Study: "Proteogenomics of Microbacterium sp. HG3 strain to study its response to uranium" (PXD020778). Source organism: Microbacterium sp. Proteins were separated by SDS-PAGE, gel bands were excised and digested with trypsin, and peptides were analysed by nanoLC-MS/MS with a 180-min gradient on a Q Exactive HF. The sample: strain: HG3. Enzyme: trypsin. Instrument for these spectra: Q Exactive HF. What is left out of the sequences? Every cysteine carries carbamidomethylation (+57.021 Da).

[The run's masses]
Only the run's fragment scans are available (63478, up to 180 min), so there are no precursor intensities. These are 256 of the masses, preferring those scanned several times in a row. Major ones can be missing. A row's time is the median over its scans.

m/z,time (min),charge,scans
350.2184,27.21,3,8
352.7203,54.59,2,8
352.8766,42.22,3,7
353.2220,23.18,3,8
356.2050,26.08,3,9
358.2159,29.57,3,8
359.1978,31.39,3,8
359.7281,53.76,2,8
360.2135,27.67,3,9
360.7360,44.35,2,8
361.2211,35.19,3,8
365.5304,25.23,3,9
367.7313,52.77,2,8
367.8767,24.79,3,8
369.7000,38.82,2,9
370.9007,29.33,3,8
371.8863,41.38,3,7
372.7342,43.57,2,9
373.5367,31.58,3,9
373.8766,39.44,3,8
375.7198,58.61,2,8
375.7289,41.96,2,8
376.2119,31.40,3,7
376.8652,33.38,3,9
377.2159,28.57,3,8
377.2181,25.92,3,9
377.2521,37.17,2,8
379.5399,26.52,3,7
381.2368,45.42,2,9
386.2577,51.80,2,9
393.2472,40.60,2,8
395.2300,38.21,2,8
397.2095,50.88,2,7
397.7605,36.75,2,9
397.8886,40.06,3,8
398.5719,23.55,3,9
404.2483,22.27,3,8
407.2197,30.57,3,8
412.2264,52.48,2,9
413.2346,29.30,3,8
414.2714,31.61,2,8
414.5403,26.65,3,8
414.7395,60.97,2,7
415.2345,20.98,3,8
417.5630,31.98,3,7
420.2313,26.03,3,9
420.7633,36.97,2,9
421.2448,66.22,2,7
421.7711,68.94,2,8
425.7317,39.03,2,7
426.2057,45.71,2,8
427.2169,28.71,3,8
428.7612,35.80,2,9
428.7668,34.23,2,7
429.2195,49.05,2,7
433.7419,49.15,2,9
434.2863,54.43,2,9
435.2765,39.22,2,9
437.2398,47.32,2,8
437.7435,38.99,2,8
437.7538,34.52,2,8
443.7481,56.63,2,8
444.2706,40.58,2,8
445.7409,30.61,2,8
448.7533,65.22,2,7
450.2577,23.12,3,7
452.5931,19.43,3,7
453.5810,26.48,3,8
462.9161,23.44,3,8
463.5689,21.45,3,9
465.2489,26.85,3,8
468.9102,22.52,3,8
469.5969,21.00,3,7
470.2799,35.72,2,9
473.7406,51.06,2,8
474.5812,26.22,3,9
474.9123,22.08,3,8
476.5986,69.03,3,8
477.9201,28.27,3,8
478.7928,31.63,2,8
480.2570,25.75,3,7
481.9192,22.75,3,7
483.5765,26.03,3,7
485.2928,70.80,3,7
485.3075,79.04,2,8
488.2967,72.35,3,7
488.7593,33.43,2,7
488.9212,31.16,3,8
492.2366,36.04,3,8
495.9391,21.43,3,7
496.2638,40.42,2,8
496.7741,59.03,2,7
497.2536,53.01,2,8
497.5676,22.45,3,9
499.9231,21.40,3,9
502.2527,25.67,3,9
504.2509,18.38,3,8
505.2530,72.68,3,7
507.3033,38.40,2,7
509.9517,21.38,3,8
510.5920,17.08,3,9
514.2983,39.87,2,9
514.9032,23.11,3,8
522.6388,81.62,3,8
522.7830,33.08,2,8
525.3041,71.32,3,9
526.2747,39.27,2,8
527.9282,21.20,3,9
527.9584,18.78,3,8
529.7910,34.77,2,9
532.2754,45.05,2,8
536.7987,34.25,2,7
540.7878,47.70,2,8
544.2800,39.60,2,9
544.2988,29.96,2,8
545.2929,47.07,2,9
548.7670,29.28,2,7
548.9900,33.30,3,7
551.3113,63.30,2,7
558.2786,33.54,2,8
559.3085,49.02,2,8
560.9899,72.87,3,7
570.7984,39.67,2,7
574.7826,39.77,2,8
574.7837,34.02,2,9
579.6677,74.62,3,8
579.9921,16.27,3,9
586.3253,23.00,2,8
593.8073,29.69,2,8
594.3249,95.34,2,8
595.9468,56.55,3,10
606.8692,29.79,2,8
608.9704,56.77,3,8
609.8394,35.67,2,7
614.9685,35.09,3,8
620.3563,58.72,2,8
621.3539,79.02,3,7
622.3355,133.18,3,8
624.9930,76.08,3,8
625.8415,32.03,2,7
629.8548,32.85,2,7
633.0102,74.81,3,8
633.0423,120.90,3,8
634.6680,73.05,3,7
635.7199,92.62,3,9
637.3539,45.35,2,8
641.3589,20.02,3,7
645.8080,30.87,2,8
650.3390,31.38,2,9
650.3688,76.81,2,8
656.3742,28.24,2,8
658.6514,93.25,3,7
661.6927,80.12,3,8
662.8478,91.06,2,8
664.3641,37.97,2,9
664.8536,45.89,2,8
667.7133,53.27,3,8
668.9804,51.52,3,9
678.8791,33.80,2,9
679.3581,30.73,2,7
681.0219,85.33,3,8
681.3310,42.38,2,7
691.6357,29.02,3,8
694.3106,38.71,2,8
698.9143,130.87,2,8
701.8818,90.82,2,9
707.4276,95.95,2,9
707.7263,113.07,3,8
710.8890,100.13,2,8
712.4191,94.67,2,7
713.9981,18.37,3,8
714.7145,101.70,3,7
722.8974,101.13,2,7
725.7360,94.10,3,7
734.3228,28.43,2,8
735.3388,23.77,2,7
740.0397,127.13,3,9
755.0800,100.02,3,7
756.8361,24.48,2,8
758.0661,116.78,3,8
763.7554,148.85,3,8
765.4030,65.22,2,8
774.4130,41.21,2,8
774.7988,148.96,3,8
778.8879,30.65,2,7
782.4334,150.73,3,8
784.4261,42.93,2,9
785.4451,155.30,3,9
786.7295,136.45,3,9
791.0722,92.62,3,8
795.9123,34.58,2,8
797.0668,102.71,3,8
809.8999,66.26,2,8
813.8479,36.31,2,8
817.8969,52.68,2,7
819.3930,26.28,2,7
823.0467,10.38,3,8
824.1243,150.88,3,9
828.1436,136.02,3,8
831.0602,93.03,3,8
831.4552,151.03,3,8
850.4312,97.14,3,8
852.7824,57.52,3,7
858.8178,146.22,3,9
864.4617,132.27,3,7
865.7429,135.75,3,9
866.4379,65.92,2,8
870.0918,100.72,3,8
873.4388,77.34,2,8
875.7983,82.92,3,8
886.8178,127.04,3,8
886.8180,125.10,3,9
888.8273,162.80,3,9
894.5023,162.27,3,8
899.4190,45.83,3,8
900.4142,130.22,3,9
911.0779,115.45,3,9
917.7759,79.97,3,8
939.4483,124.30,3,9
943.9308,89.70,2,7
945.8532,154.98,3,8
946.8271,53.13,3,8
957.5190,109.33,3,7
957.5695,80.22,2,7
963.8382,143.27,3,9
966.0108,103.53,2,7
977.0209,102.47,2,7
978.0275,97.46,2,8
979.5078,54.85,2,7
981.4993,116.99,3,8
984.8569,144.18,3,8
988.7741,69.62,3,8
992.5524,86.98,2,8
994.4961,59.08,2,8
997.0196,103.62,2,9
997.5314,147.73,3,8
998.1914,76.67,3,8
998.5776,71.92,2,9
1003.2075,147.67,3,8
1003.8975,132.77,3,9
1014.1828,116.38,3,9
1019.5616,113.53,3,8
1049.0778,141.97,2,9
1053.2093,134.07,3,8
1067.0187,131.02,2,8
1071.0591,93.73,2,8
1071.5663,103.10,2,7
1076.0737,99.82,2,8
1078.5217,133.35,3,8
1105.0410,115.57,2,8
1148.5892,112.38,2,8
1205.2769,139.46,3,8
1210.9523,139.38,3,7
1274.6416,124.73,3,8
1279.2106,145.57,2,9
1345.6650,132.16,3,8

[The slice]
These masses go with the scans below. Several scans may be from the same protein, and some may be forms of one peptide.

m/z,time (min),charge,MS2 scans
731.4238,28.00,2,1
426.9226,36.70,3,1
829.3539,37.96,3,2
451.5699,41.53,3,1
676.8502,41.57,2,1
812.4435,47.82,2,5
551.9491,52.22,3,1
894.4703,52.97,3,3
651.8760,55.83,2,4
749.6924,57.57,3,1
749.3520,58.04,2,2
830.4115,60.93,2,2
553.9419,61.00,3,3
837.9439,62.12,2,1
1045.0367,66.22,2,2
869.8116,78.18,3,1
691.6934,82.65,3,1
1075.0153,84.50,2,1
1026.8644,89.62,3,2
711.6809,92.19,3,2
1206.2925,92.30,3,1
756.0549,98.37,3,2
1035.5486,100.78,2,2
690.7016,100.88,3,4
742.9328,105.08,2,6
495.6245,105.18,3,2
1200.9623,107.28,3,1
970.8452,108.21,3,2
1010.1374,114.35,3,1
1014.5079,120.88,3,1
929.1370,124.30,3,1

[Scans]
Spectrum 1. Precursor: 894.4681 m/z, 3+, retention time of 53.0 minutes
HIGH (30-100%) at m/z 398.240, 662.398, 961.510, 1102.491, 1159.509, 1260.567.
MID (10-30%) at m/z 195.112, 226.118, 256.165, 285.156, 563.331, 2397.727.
Rank 1: GIPPQELATSTGTVPRDPSDVPPPPR [tentative]
Source protein: ABC transporter permease (PWF71_05520, A0AAJ5VD76, Microbacterium maritypicum), if the peptide is right
Fragment annotation: y6 (662.398), y9 (961.510), y5 (563.331)

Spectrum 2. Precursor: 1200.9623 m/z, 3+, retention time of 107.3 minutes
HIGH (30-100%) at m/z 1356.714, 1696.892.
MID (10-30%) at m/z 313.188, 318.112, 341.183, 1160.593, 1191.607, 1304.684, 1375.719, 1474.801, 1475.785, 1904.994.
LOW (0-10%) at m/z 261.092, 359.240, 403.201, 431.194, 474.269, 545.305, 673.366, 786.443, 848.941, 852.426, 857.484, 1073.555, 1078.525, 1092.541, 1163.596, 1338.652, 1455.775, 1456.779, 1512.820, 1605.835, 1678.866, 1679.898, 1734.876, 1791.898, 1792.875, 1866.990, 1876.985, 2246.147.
Rank 1: VLTAGESHGPELIAVMEGLPSGVPVSSEAIQADLAR [confident]
Source protein: Chorismate synthase (aroC, A0AAJ5VEA1, Microbacterium maritypicum)
Fragment annotation: y13 (1356.714), y17 (1696.892), int(AIQ) (313.188), int(PSGV) (341.183), int(MEG) (318.112), b19 (1904.994), b15 (1474.801), y11 (1160.593), b13 (1304.684), b14 (1375.719), b12 (1191.607), y3 (359.240), y6 (673.366), y8 (857.484), y10 (1073.555), int(ME) (261.092), b18 (1791.898), y15 (1512.820), b17 (1734.876), a19 (1876.985), b11 (1078.525), b15-H2O (1456.779), b16 (1605.835), y5 (545.305), y14 (1455.775), y7 (786.443), int(AVME) (431.194), b9 (852.426), y19 (1866.990), y4 (474.269), y17-H2O (1678.866), y17^2 (848.941)

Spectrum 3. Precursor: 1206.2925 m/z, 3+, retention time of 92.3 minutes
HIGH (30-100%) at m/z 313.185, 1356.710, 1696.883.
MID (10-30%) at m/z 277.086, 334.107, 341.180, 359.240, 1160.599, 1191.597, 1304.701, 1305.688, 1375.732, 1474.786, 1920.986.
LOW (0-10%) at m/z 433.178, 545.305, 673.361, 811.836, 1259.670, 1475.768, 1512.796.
Relative to scan 2, this peptide measures about 15.99 Da heavier. Recurring here: that scan's b15, y3, y5, y6, y11, y13, y15 and y17. Shifted by that mass: scan 2's b19 to 1920.986.
Rank 1: VLTAGESHGPELIAVM[Oxidation]EGLPSGVPVSSEAIQADLAR [fairly confident]
Source protein: Chorismate synthase (aroC, A0AAJ5VEA1, Microbacterium maritypicum)
Fragment annotation: y13 (1356.710), y17 (1696.883), int(AIQ) (313.185), int(PSGV) (341.180), b13 (1304.701), b15 (1474.786), y11 (1160.599), int(M[Oxidation]EG) (334.107), b14 (1375.732), b19 (1920.986), y3 (359.240), int(M[Oxidation]E) (277.086), b12 (1191.597), y15 (1512.796), y6 (673.361), int(VM[Oxidation]EG) (433.178), y12 (1259.670), y5 (545.305)

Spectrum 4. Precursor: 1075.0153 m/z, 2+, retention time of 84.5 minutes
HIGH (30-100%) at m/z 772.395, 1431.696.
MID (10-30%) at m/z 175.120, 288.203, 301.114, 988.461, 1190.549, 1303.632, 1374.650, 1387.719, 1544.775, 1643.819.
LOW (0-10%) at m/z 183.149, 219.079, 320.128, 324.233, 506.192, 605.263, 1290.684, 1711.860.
Rank 1: M[Oxidation]ATGEVLGALAMTDPGAGSDLR [confident]
Source protein: Acyl-CoA dehydrogenase family protein (PWF71_02580, A0AAJ6APV2, Microbacterium maritypicum)
Fragment annotation: y8 (772.395), y15 (1431.696), y2 (288.203), y13 (1303.632), y12 (1190.549), y14 (1374.650), y16 (1544.775), y1 (175.120), y10 (988.461), b3 (320.128), b6 (605.263), b5 (506.192), b2 (219.079)

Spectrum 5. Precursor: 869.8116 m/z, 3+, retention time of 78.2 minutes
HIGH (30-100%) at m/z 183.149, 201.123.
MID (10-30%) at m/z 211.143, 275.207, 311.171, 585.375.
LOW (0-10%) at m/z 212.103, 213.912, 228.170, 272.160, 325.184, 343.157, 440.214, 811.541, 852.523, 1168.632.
Rank 1: SIAPLNDLLSQERQDDLLPNVKK with an M+1 precursor [tentative]; else SIAPLN[Deamidated]DLLSQERQDDLLPNVKK [doubtful]
The 1 Da shift has two readings: isotope or deamidation.
Fragment annotation (first sequence): b2 (201.123), int(PL-CO) (183.149), y5 (585.375), int(PL) (211.143), int(PNV) (311.171), y2 (275.207), b3 (272.160), int(PN) (212.103), int(PLN) (325.184), int(VK) (228.170), y7 (811.541), int(PLND) (440.214)

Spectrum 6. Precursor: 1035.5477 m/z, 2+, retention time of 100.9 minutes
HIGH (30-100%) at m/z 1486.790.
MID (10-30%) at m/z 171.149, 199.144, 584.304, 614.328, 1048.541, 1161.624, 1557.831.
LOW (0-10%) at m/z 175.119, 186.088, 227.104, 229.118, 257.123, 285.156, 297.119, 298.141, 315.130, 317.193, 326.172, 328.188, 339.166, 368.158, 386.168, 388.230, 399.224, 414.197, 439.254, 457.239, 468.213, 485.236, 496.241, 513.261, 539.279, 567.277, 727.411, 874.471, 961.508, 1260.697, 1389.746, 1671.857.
Rank 1: VVEANAPEVLSSFLPEAAAR [confident]
Source protein: tRNA (guanine-N(7)-)-methyltransferase (trmB, A0AAJ5V6S3, Microbacterium maritypicum)
Fragment annotation: y14 (1486.790), y10 (1048.541), y11 (1161.624), y6 (614.328), b2 (199.144), b6 (584.304), y15 (1557.831), a2 (171.149), y16 (1671.857), y12 (1260.697), b3 (328.188), y9 (961.508), y4 (388.230), y7 (727.411), y1 (175.119), int(PEV) (326.172), int(EAN-H2O) (297.119), int(EANA) (386.168), int(AN) (186.088), int(PE) (227.104), y8 (874.471), int(EAN) (315.130), b5-NH3 (496.241), b4 (399.224), b6-NH3 (567.277), int(VEAN) (414.197), int(ANA) (257.123), y3 (317.193), y13 (1389.746), b5 (513.261), int(VE) (229.118), int(APE) (298.141), int(PEVL) (439.254)

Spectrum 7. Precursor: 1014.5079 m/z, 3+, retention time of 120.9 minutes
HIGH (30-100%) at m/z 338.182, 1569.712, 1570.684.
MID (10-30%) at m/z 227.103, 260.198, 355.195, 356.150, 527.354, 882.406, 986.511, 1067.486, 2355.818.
Rank 1: ATM[Oxidation]LAAGEAGLIGLSVPEEFGGAGMLQDYR with an M+1 precursor [tentative]
Source protein: Acyl-CoA dehydrogenase family protein (PWF71_02580, A0AAJ6APV2, Microbacterium maritypicum), if the peptide is right
Fragment annotation: y14 (1569.712), y2 (338.182), y10 (1067.486), y7 (882.406), int(PE) (227.103)

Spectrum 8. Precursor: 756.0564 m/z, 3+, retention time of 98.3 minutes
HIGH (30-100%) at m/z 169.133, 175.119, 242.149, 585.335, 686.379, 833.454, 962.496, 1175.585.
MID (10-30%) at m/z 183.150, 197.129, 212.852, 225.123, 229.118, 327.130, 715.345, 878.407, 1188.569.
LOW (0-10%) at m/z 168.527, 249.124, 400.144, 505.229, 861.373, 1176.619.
Rank 1: unidentified

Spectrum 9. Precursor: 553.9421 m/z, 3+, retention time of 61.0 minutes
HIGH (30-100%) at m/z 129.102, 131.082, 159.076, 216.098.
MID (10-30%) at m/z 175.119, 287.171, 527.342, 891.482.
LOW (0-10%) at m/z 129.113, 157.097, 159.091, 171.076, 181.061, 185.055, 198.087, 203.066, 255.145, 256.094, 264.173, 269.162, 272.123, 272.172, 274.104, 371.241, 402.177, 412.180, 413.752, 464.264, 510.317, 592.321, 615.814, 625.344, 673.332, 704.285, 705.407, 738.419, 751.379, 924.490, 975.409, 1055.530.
Rank 1: SAGVDSAMDALDRVPR [confident]
Fragment annotation: a2 (131.082), b2 (159.076), b3 (216.098), int(GV-CO) (129.102), y4 (527.342), y1 (175.119), y2 (272.172), int(GV) (157.097), y12^2 (673.332), y2-NH3 (255.145), y14^2 (751.379), int(DSA) (274.104), y8-NH3 (924.490), y11^2 (615.814), int(DSA-H2O) (256.094), y5-NH3 (625.344), y3 (371.241), int(GVD) (272.123), y9-NH3 (1055.530), y6-NH3 (738.419), y4-NH3 (510.317), b3-H2O (198.087), y4^2 (264.173), int(DS) (203.066), y7^2 (413.752), imm R (129.113), b5-H2O (412.180), int(DS-H2O) (185.055)

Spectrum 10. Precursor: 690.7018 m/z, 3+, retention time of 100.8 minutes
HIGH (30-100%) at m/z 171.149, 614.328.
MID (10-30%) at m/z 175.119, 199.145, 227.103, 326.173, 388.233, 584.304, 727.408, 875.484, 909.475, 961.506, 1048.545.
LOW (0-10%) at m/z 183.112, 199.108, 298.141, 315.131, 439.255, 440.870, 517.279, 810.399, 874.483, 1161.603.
Same neutral mass as scan 6, at another charge and at about the same time. The peaks in common include that scan's b6, y1, y4, y6, y7, y8, y9 and y10.
Rank 1: VVEANAPEVLSSFLPEAAAR [confident]
Source protein: tRNA (guanine-N(7)-)-methyltransferase (trmB, A0AAJ5V6S3, Microbacterium maritypicum)
Fragment annotation: y6 (614.328), a2 (171.149), int(PE) (227.103), y10 (1048.545), y7 (727.408), b2 (199.145), y4 (388.233), b9 (909.475), y1 (175.119), int(PEV) (326.173), b6 (584.304), y9 (961.506), y5 (517.279), y8 (874.483), b8 (810.399), int(PEVL) (439.255), int(APE) (298.141), int(PE-CO) (199.108), int(EAN) (315.131)

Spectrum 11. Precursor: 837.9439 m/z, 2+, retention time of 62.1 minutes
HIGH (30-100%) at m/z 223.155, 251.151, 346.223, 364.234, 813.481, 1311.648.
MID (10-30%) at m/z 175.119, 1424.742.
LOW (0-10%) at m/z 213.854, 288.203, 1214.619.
Rank 1: HLLPGNDDPSVIELR [fairly confident]
Source protein: Methyltransferase (MLI01_01800, A0A4Y4B0F7, Microbacterium maritypicum)
Fragment annotation: b2 (251.151), b3-H2O (346.223), y12 (1311.648), y7 (813.481), b3 (364.234), a2 (223.155), y13 (1424.742), y1 (175.119), y2 (288.203)

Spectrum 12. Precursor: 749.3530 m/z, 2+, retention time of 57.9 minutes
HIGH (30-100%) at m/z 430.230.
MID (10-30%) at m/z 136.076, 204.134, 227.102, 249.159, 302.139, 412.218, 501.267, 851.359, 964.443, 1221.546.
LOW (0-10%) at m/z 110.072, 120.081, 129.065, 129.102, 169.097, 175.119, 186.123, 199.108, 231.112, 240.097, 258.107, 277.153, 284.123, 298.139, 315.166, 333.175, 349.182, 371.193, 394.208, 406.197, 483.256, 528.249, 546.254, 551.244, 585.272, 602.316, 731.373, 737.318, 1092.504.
Rank 1: YIEQLNWSDSSR [confident]
Fragment annotation: a2 (249.159), imm Y (136.076), y10 (1221.546), y8 (964.443), y7 (851.359), b2 (277.153), y6 (737.318), y5 (551.244), y9 (1092.504), y3 (349.182), y1 (175.119), int(IEQ) (371.193), b3 (406.197)

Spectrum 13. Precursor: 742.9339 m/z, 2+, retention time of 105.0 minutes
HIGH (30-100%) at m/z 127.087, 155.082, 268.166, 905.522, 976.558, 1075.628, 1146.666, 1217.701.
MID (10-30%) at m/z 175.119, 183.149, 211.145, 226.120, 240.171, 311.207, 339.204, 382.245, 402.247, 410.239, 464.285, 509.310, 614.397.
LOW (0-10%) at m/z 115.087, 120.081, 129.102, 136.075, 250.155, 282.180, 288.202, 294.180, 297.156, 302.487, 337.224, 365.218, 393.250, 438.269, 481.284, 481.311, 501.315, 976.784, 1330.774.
Rank 1: GPLAAVAYQLVGGLR [confident]
Fragment annotation: y9 (976.558), y10 (1075.628), b2 (155.082), y11 (1146.666), y8 (905.522), b3 (268.166), a2 (127.087), y12 (1217.701), a4 (311.207), b5 (410.239), b4 (339.204), y4 (402.247), int(PL-CO) (183.149), a5 (382.245), y1 (175.119), int(PL) (211.145), y6 (614.397), a3 (240.171), b6 (509.310), y5 (501.315), b3-H2O (250.155), int(PLA) (282.180), y13 (1330.774), a6 (481.311), imm Y (136.075), y2 (288.202)

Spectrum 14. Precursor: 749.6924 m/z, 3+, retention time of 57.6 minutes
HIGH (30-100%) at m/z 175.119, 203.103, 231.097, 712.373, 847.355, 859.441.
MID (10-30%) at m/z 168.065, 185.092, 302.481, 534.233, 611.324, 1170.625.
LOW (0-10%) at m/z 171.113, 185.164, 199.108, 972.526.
Rank 1: TEPTDFRDDPTLFTGEHIR [fairly confident]
Source protein: Alpha/beta fold hydrolase (PWF71_07475, A0AAJ5VE28, Microbacterium maritypicum)
Fragment annotation: a2 (203.103), y7 (859.441), y6 (712.373), b2 (231.097), y1 (175.119), y10 (1170.625), y5 (611.324), int(DFRD) (534.233), int(PT-CO) (171.113), y8 (972.526), int(PT) (199.108)

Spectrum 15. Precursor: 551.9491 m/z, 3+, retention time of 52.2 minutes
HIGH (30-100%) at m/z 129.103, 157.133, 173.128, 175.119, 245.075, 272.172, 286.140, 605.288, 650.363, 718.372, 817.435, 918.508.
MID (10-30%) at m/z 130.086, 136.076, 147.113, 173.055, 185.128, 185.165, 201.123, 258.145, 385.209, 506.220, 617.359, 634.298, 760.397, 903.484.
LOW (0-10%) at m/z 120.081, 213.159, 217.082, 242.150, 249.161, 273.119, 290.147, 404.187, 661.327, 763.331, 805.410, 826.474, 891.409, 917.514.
Rank 1: RPAPEVIQEMVNDR [confident]
Fragment annotation: y1 (175.119), b6 (650.363), y5 (634.298), y2 (290.147), y7 (891.409), y2-NH3 (273.119), y3 (404.187)
Looks chimeric with: DGLVIVSEDR (2+), giving b2 (173.055), b3 (286.140), b4 (385.209), y4 (506.220), y5 (605.288), y6 (718.372)

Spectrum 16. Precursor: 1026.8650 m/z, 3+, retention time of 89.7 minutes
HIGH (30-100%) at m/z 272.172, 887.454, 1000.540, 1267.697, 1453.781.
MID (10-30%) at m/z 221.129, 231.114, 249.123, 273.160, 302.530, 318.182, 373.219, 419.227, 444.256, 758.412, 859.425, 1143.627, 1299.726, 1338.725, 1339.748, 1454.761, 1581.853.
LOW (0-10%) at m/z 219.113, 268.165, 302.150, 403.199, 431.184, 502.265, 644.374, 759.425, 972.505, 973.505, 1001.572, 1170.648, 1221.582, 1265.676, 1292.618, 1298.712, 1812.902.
Rank 1: VAFTTGGTGFTTDLQKDAPGLLENTVATPR [confident]
Fragment annotation: y12 (1267.697), y2 (272.172), y14 (1453.781), y9 (1000.540), y8 (887.454), b3 (318.182), y13 (1338.725), int(FT) (249.123), y3 (373.219), y7 (758.412), y15 (1581.853), y4 (444.256), int(FT-H2O) (231.114), b4 (419.227), int(FT-CO) (221.129), y11 (1170.648), int(AF) (219.113), b5-H2O (502.265), int(PGL) (268.165), y6 (644.374)

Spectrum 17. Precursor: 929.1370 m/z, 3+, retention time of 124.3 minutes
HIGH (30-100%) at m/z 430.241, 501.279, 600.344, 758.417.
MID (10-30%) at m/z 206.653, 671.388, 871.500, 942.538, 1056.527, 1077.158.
Rank 1: FAPDGLDGALVTAGGTAAEEALSAVAPTGR [fairly confident]
Fragment annotation: y4 (430.241), y5 (501.279), y8 (758.417), y6 (600.344), b11 (1056.527), y7 (671.388), y9 (871.500), y10 (942.538)

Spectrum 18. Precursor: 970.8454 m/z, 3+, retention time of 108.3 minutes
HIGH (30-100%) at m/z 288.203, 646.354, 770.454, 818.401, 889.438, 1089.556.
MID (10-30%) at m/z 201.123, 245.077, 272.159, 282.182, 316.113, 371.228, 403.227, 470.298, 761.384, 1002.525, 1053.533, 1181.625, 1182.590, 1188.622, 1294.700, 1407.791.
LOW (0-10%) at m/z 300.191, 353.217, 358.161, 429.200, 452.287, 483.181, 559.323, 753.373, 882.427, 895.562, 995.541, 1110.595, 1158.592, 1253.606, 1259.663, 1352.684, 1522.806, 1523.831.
Rank 1: VTVAVGSRPGADALLDEAVSLAGDSGVDLR [confident]
Fragment annotation: y2 (288.203), y8 (818.401), y9 (889.438), y11 (1089.556), y6 (646.354), b8 (770.454), b4 (371.228), y10 (1002.525), b3-H2O (282.182), y12 (1188.622), b2 (201.123), b14 (1294.700), b15 (1407.791), int(DEA) (316.113), y7 (761.384), y3 (403.227), int(DE) (245.077), int(TVA) (272.159), b13 (1181.625), b5 (470.298), b5-H2O (452.287), y5 (559.323), b4-H2O (353.217), b16 (1522.806), b12 (1110.595), b3 (300.191), int(LDE) (358.161), int(LDEA) (429.200), y13 (1259.663)

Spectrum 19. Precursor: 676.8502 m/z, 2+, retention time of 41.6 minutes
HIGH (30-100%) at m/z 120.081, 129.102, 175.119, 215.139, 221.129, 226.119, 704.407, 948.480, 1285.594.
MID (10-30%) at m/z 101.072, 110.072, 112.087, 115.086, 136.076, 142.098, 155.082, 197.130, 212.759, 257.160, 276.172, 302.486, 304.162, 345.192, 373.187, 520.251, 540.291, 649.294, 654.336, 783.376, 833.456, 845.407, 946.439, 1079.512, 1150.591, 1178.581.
Rank 1: TFRDEPVSFVR [confident]
Source protein: tRNA (guanine-N(7)-)-methyltransferase (trmB, A0AAJ5V6S3, Microbacterium maritypicum)
Fragment annotation: y1 (175.119), imm F (120.081), y6 (704.407), a2 (221.129), y8 (948.480), y7 (833.456), a10 (1150.591), y2-NH3 (257.160), int(PV) (197.130), imm R-NH3 (112.087), b9 (1079.512), b4 (520.251), b7 (845.407), b10 (1178.581), b5 (649.294)
Looks chimeric with: EIPGAFKPNQYENPNGPR (3+), giving y5 (540.291), y6 (654.336), y7 (783.376), y8 (946.439), y11 (1285.594)

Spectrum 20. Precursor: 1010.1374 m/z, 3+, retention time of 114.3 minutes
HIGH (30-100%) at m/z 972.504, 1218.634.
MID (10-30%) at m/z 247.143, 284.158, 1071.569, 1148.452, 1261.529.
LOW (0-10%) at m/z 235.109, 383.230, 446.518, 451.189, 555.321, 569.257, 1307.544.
Rank 1: M[Oxidation]GFHGWDTAELSFTDVFVPDENLISGK [tentative]
Source protein: Acyl-CoA dehydrogenase family protein (PWF71_02580, A0AAJ6APV2, Microbacterium maritypicum), if the peptide is right
Fragment annotation: y9 (972.504), y11 (1218.634), y10 (1071.569), b11 (1261.529), b10 (1148.452), int(VF) (247.143), int(SF) (235.109), int(PDENL) (569.257)

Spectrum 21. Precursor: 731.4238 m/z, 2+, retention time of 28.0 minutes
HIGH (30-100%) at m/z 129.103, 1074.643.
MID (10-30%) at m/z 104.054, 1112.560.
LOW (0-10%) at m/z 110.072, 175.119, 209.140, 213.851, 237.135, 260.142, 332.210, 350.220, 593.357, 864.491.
Rank 1: AGMKPIATVPHALR [fairly confident]
Source protein: Chorismate synthase (aroC, A0AAJ5VEA1, Microbacterium maritypicum)
Fragment annotation: y10 (1074.643), imm M (104.054), y1 (175.119), imm H (110.072), int(MK) (260.142), y8 (864.491), y5 (593.357)

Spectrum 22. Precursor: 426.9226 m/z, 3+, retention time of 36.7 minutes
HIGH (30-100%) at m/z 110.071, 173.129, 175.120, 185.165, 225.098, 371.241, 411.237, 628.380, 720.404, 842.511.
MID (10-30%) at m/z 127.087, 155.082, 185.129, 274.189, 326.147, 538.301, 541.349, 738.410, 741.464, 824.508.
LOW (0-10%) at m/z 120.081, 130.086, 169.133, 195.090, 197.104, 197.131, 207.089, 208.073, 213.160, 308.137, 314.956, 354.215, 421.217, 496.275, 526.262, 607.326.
Rank 1: LVSHTLSIGPVR [confident]
Source protein: Chorismate synthase (aroC, A0AAJ5VEA1, Microbacterium maritypicum)
Fragment annotation: a2 (185.165), int(SH) (225.098), y1 (175.120), imm H (110.071), y6 (628.380), y3 (371.241), y8 (842.511), b7-H2O (720.404), y4-NH3 (411.237), y5 (541.349), y7 (741.464), y2 (274.189), int(GP-CO) (127.087), int(SHT) (326.147), int(GP) (155.082), b5 (538.301), b7 (738.410), y8-H2O (824.508), int(SHT-H2O) (308.137), b2 (213.160), int(SH-CO) (197.104), y3-NH3 (354.215), int(PV-CO) (169.133), int(SH-H2O) (207.089), int(PV) (197.131)

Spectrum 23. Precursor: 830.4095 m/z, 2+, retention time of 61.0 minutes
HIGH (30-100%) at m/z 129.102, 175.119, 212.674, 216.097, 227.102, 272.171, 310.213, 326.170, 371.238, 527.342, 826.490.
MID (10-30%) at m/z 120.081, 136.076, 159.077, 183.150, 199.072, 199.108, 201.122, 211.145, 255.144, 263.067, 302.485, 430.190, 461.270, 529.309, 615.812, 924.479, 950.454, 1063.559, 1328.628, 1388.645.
The same neutral mass as scan 9, at another charge and at about the same time. The peaks in common include scan 9's b2, b3, y1, y2, y3, y4 and y11^2.
Rank 1: SAGVDSAMDALDRVPR [confident]
Fragment annotation: y4 (527.342), y7 (826.490), y2 (272.171), b3 (216.097), y1 (175.119), y3 (371.238), y12-NH3 (1328.628), y2-NH3 (255.144), b5 (430.190), b14 (1388.645), b2 (159.077), y11^2 (615.812), y8-NH3 (924.479)

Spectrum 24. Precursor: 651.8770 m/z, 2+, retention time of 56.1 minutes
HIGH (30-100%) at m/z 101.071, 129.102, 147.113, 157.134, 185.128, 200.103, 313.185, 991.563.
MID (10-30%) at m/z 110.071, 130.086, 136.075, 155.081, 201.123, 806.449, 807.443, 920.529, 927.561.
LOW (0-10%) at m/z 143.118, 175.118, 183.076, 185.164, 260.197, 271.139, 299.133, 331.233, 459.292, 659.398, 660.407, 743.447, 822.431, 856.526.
Rank 1: LAQALM[Oxidation]SIQAIK [confident]
Source protein: Chorismate synthase (aroC, A0AAJ5VEA1, Microbacterium maritypicum)
Fragment annotation: imm Q (101.071), y1 (147.113), a2 (157.134), b2 (185.128), y1-H2O (129.102), b3 (313.185), y1-NH3 (130.086), y7 (806.449), y2 (260.197), y4 (459.292), int(AQA) (271.139), y3 (331.233)

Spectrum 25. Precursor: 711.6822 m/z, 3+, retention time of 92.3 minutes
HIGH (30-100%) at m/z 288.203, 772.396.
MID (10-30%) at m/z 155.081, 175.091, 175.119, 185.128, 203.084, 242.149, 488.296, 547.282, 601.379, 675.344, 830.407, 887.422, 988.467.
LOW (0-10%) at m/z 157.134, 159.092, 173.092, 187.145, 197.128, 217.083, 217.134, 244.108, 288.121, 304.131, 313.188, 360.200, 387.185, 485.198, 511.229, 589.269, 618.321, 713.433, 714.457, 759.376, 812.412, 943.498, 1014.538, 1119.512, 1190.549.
Against scan 4, this peptide measures about 15.99 Da lighter. Shared peaks include scan 4's y1, y2, y8, y10 and y12. Shifted by that mass: scan 4's b2 to 203.084, b3 to 304.131, b6 to 589.269.
Rank 1: MATGEVLGALAMTDPGAGSDLR [confident]
Source protein: Acyl-CoA dehydrogenase family protein (PWF71_02580, A0AAJ6APV2, Microbacterium maritypicum)
Fragment annotation: y8 (772.396), y2 (288.203), y7 (675.344), y1 (175.119), b2 (203.084), a2 (175.091), y5 (547.282), b9 (830.407), y9 (887.422), int(PG) (155.081), int(LGA) (242.149), y10 (988.467), int(AL) (185.128), y6 (618.321), int(AL-CO) (157.134), b9-H2O (812.412), b8 (759.376), int(PGAGSD) (485.198), y11 (1119.512), b3 (304.131), b6 (589.269), b10 (943.498), b11 (1014.538), int(AT) (173.092), int(GALA) (313.188), int(TGE) (288.121), int(TGEV) (387.185), int(TD) (217.083), y12 (1190.549)

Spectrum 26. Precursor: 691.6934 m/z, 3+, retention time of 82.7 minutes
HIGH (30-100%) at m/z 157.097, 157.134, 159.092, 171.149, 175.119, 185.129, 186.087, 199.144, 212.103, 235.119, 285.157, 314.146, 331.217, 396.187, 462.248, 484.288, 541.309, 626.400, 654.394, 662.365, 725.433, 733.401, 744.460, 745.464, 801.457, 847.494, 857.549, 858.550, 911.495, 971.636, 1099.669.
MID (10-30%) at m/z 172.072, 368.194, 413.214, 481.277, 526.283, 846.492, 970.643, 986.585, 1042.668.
Rank 1: VVGEASPTATNAELASLMVGR [fairly confident]
Fragment annotation: a2 (171.149), y7 (733.401), y1 (175.119), y6 (662.365), b2 (199.144), y4 (462.248), y8+i (847.494), y8 (846.492)

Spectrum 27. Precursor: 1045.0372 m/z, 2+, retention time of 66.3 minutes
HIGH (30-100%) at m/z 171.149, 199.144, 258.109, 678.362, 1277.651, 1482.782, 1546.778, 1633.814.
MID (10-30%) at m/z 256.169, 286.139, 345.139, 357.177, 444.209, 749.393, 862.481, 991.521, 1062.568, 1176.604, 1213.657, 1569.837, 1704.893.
Relative to scan 26, this peptide measures about 16.00 Da heavier. Recurring here: scan 26's b2. Moved by the same mass: that scan's y6 to 678.362, y7 to 749.393, y8 to 862.481.
Rank 1: VVGEASPTATNAELASLM[Oxidation]VGR [confident]
Fragment annotation: y15 (1546.778), y15-CH4SO (1482.782), int(GEA) (258.109), y12 (1277.651), y16 (1633.814), b2 (199.144), a2 (171.149), y6 (678.362), y7 (749.393), int(VGEA) (357.177), y12-CH4SO (1213.657), y10 (1062.568), y8 (862.481), y9 (991.521), y11 (1176.604), int(GEAS) (345.139), int(VGE) (286.139), b3 (256.169)

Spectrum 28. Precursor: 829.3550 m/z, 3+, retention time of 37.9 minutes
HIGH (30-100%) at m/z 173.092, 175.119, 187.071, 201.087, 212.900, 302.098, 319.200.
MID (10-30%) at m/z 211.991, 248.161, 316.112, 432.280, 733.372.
Rank 1: AEDGENPADDTADDHTVADDIATK [fairly confident]
Fragment annotation: a2 (173.092), b2 (201.087), y3 (319.200), int(EDG) (302.098), int(GE) (187.071), b3 (316.112), y2 (248.161), y4 (432.280), y7 (733.372)

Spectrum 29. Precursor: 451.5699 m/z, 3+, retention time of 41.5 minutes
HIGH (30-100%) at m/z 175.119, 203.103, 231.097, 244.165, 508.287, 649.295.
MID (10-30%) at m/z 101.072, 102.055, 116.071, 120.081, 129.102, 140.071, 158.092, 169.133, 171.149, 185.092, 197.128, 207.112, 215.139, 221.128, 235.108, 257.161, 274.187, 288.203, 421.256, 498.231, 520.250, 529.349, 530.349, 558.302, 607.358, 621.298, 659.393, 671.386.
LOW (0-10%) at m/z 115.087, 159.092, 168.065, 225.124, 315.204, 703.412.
The same neutral mass as scan 19, in a different charge state and at about the same time. The peaks in common include that scan's b4, b5 and y1.
Rank 1: TFRDEPVSFVR [confident]
Source protein: tRNA (guanine-N(7)-)-methyltransferase (trmB, A0AAJ5V6S3, Microbacterium maritypicum)
Fragment annotation: y4 (508.287), y1 (175.119), b5 (649.295), imm E (102.055), imm F (120.081), a2 (221.128), y3 (421.256), a5 (621.298), y2 (274.187), y2-NH3 (257.161), b4 (520.250), y5 (607.358), int(RDEP) (498.231), y1-NH3 (158.092)

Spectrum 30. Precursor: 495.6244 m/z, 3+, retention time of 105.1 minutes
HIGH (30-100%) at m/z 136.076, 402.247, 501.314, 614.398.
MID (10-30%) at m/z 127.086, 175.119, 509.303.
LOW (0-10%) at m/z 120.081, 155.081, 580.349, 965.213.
Same neutral mass as scan 13, in a different charge state and at about the same time. The peaks in common include that scan's b2, b6, y1, y4, y5 and y6.
Rank 1: GPLAAVAYQLVGGLR [confident]
Fragment annotation: imm Y (136.076), y4 (402.247), y5 (501.314), y6 (614.398), a2 (127.086), b6 (509.303), y1 (175.119), b2 (155.081), b7 (580.349)

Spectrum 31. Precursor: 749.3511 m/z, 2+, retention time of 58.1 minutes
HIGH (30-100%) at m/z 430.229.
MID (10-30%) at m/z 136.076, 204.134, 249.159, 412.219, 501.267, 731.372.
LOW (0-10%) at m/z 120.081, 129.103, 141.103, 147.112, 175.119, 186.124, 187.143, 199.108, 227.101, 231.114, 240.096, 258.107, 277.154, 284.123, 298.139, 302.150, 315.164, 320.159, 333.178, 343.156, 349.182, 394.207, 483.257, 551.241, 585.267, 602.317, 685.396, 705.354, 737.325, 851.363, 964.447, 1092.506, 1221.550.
The same precursor as scan 12 and at about the same time. Recurring here: that scan's y1, y3, y5, y6, y7, y8, y9 and y10.
Rank 1: YIEQLNWSDSSR [confident]
Fragment annotation: a2 (249.159), imm Y (136.076), y10 (1221.550), y7 (851.363), y8 (964.447), b2 (277.154), y6 (737.325), y9 (1092.506), y1 (175.119), y5 (551.241), y3 (349.182)

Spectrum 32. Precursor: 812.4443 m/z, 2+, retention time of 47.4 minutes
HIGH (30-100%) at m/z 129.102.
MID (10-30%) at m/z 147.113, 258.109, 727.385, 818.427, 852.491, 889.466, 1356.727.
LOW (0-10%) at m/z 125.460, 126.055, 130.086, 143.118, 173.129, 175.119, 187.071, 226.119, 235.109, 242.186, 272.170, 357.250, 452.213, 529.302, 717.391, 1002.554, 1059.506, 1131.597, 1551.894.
Rank 1: GIPPQELATSTGTVPR [fairly confident]
Source protein: ABC transporter permease (PWF71_05520, A0AAJ5VD76, Microbacterium maritypicum)
Fragment annotation: y13 (1356.727), y14^2 (727.385), y9 (889.466), y8 (818.427), y11 (1131.597), a2 (143.118), y7 (717.391), y10 (1002.554), y2 (272.170), y1 (175.119), int(PPQE) (452.213), y5 (529.302)

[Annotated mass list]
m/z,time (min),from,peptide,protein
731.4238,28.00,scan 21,AGMKPIATVPHALR,aroC
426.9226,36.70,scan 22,LVSHTLSIGPVR,aroC
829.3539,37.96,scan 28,AEDGENPADDTADDHTVADDIATK,-
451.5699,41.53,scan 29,TFRDEPVSFVR,trmB
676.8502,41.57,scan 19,TFRDEPVSFVR,trmB
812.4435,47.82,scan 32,GIPPQELATSTGTVPR,ABC transporter permease (A0AAJ5VD76)
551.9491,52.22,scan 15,RPAPEVIQEMVNDR,-
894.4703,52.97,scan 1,GIPPQELATSTGTVPRDPSDVPPPPR (uncertain),"ABC transporter permease (A0AAJ5VD76), if the peptide is right"
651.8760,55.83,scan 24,LAQALM[Oxidation]SIQAIK,aroC
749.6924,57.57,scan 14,TEPTDFRDDPTLFTGEHIR,Alpha/beta fold hydrolase (A0AAJ5VE28)
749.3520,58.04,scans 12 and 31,YIEQLNWSDSSR,-
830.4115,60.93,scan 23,SAGVDSAMDALDRVPR,-
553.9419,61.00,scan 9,SAGVDSAMDALDRVPR,-
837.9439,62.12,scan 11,HLLPGNDDPSVIELR,Methyltransferase (A0A4Y4B0F7)
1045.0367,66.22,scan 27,VVGEASPTATNAELASLM[Oxidation]VGR,-
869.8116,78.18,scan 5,SIAPLNDLLSQERQDDLLPNVKK with an M+1 precursor (uncertain),-
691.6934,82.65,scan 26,VVGEASPTATNAELASLMVGR,-
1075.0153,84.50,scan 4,M[Oxidation]ATGEVLGALAMTDPGAGSDLR,Acyl-CoA dehydrogenase family protein (A0AAJ6APV2)
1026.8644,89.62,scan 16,VAFTTGGTGFTTDLQKDAPGLLENTVATPR,-
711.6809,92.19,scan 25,MATGEVLGALAMTDPGAGSDLR,Acyl-CoA dehydrogenase family protein (A0AAJ6APV2)
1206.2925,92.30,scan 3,VLTAGESHGPELIAVM[Oxidation]EGLPSGVPVSSEAIQADLAR,aroC
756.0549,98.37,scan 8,no label,-
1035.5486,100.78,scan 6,VVEANAPEVLSSFLPEAAAR,trmB
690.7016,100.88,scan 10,VVEANAPEVLSSFLPEAAAR,trmB
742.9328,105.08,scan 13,GPLAAVAYQLVGGLR,-
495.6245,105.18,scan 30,GPLAAVAYQLVGGLR,-
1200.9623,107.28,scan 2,VLTAGESHGPELIAVMEGLPSGVPVSSEAIQADLAR,aroC
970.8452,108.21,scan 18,VTVAVGSRPGADALLDEAVSLAGDSGVDLR,-
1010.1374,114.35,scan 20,M[Oxidation]GFHGWDTAELSFTDVFVPDENLISGK (uncertain),"Acyl-CoA dehydrogenase family protein (A0AAJ6APV2), if the peptide is right"
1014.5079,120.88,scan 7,ATM[Oxidation]LAAGEAGLIGLSVPEEFGGAGMLQDYR with an M+1 precursor (uncertain),"Acyl-CoA dehydrogenase family protein (A0AAJ6APV2), if the peptide is right"
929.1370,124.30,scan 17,FAPDGLDGALVTAGGTAAEEALSAVAPTGR,-

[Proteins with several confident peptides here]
- Scans 2, 3, 21, 22 and 24: 4 peptides of Chorismate synthase (aroC, A0AAJ5VEA1, Microbacterium maritypicum). These scans cover residues 4-39, 161-172, 247-258 and 311-324 of its 409 residues.
- Scans 6, 10, 19 and 29: 2 peptides of tRNA (guanine-N(7)-)-methyltransferase (trmB, A0AAJ5V6S3, Microbacterium maritypicum). These scans cover residues 6-16 and 118-137 of its 241 residues.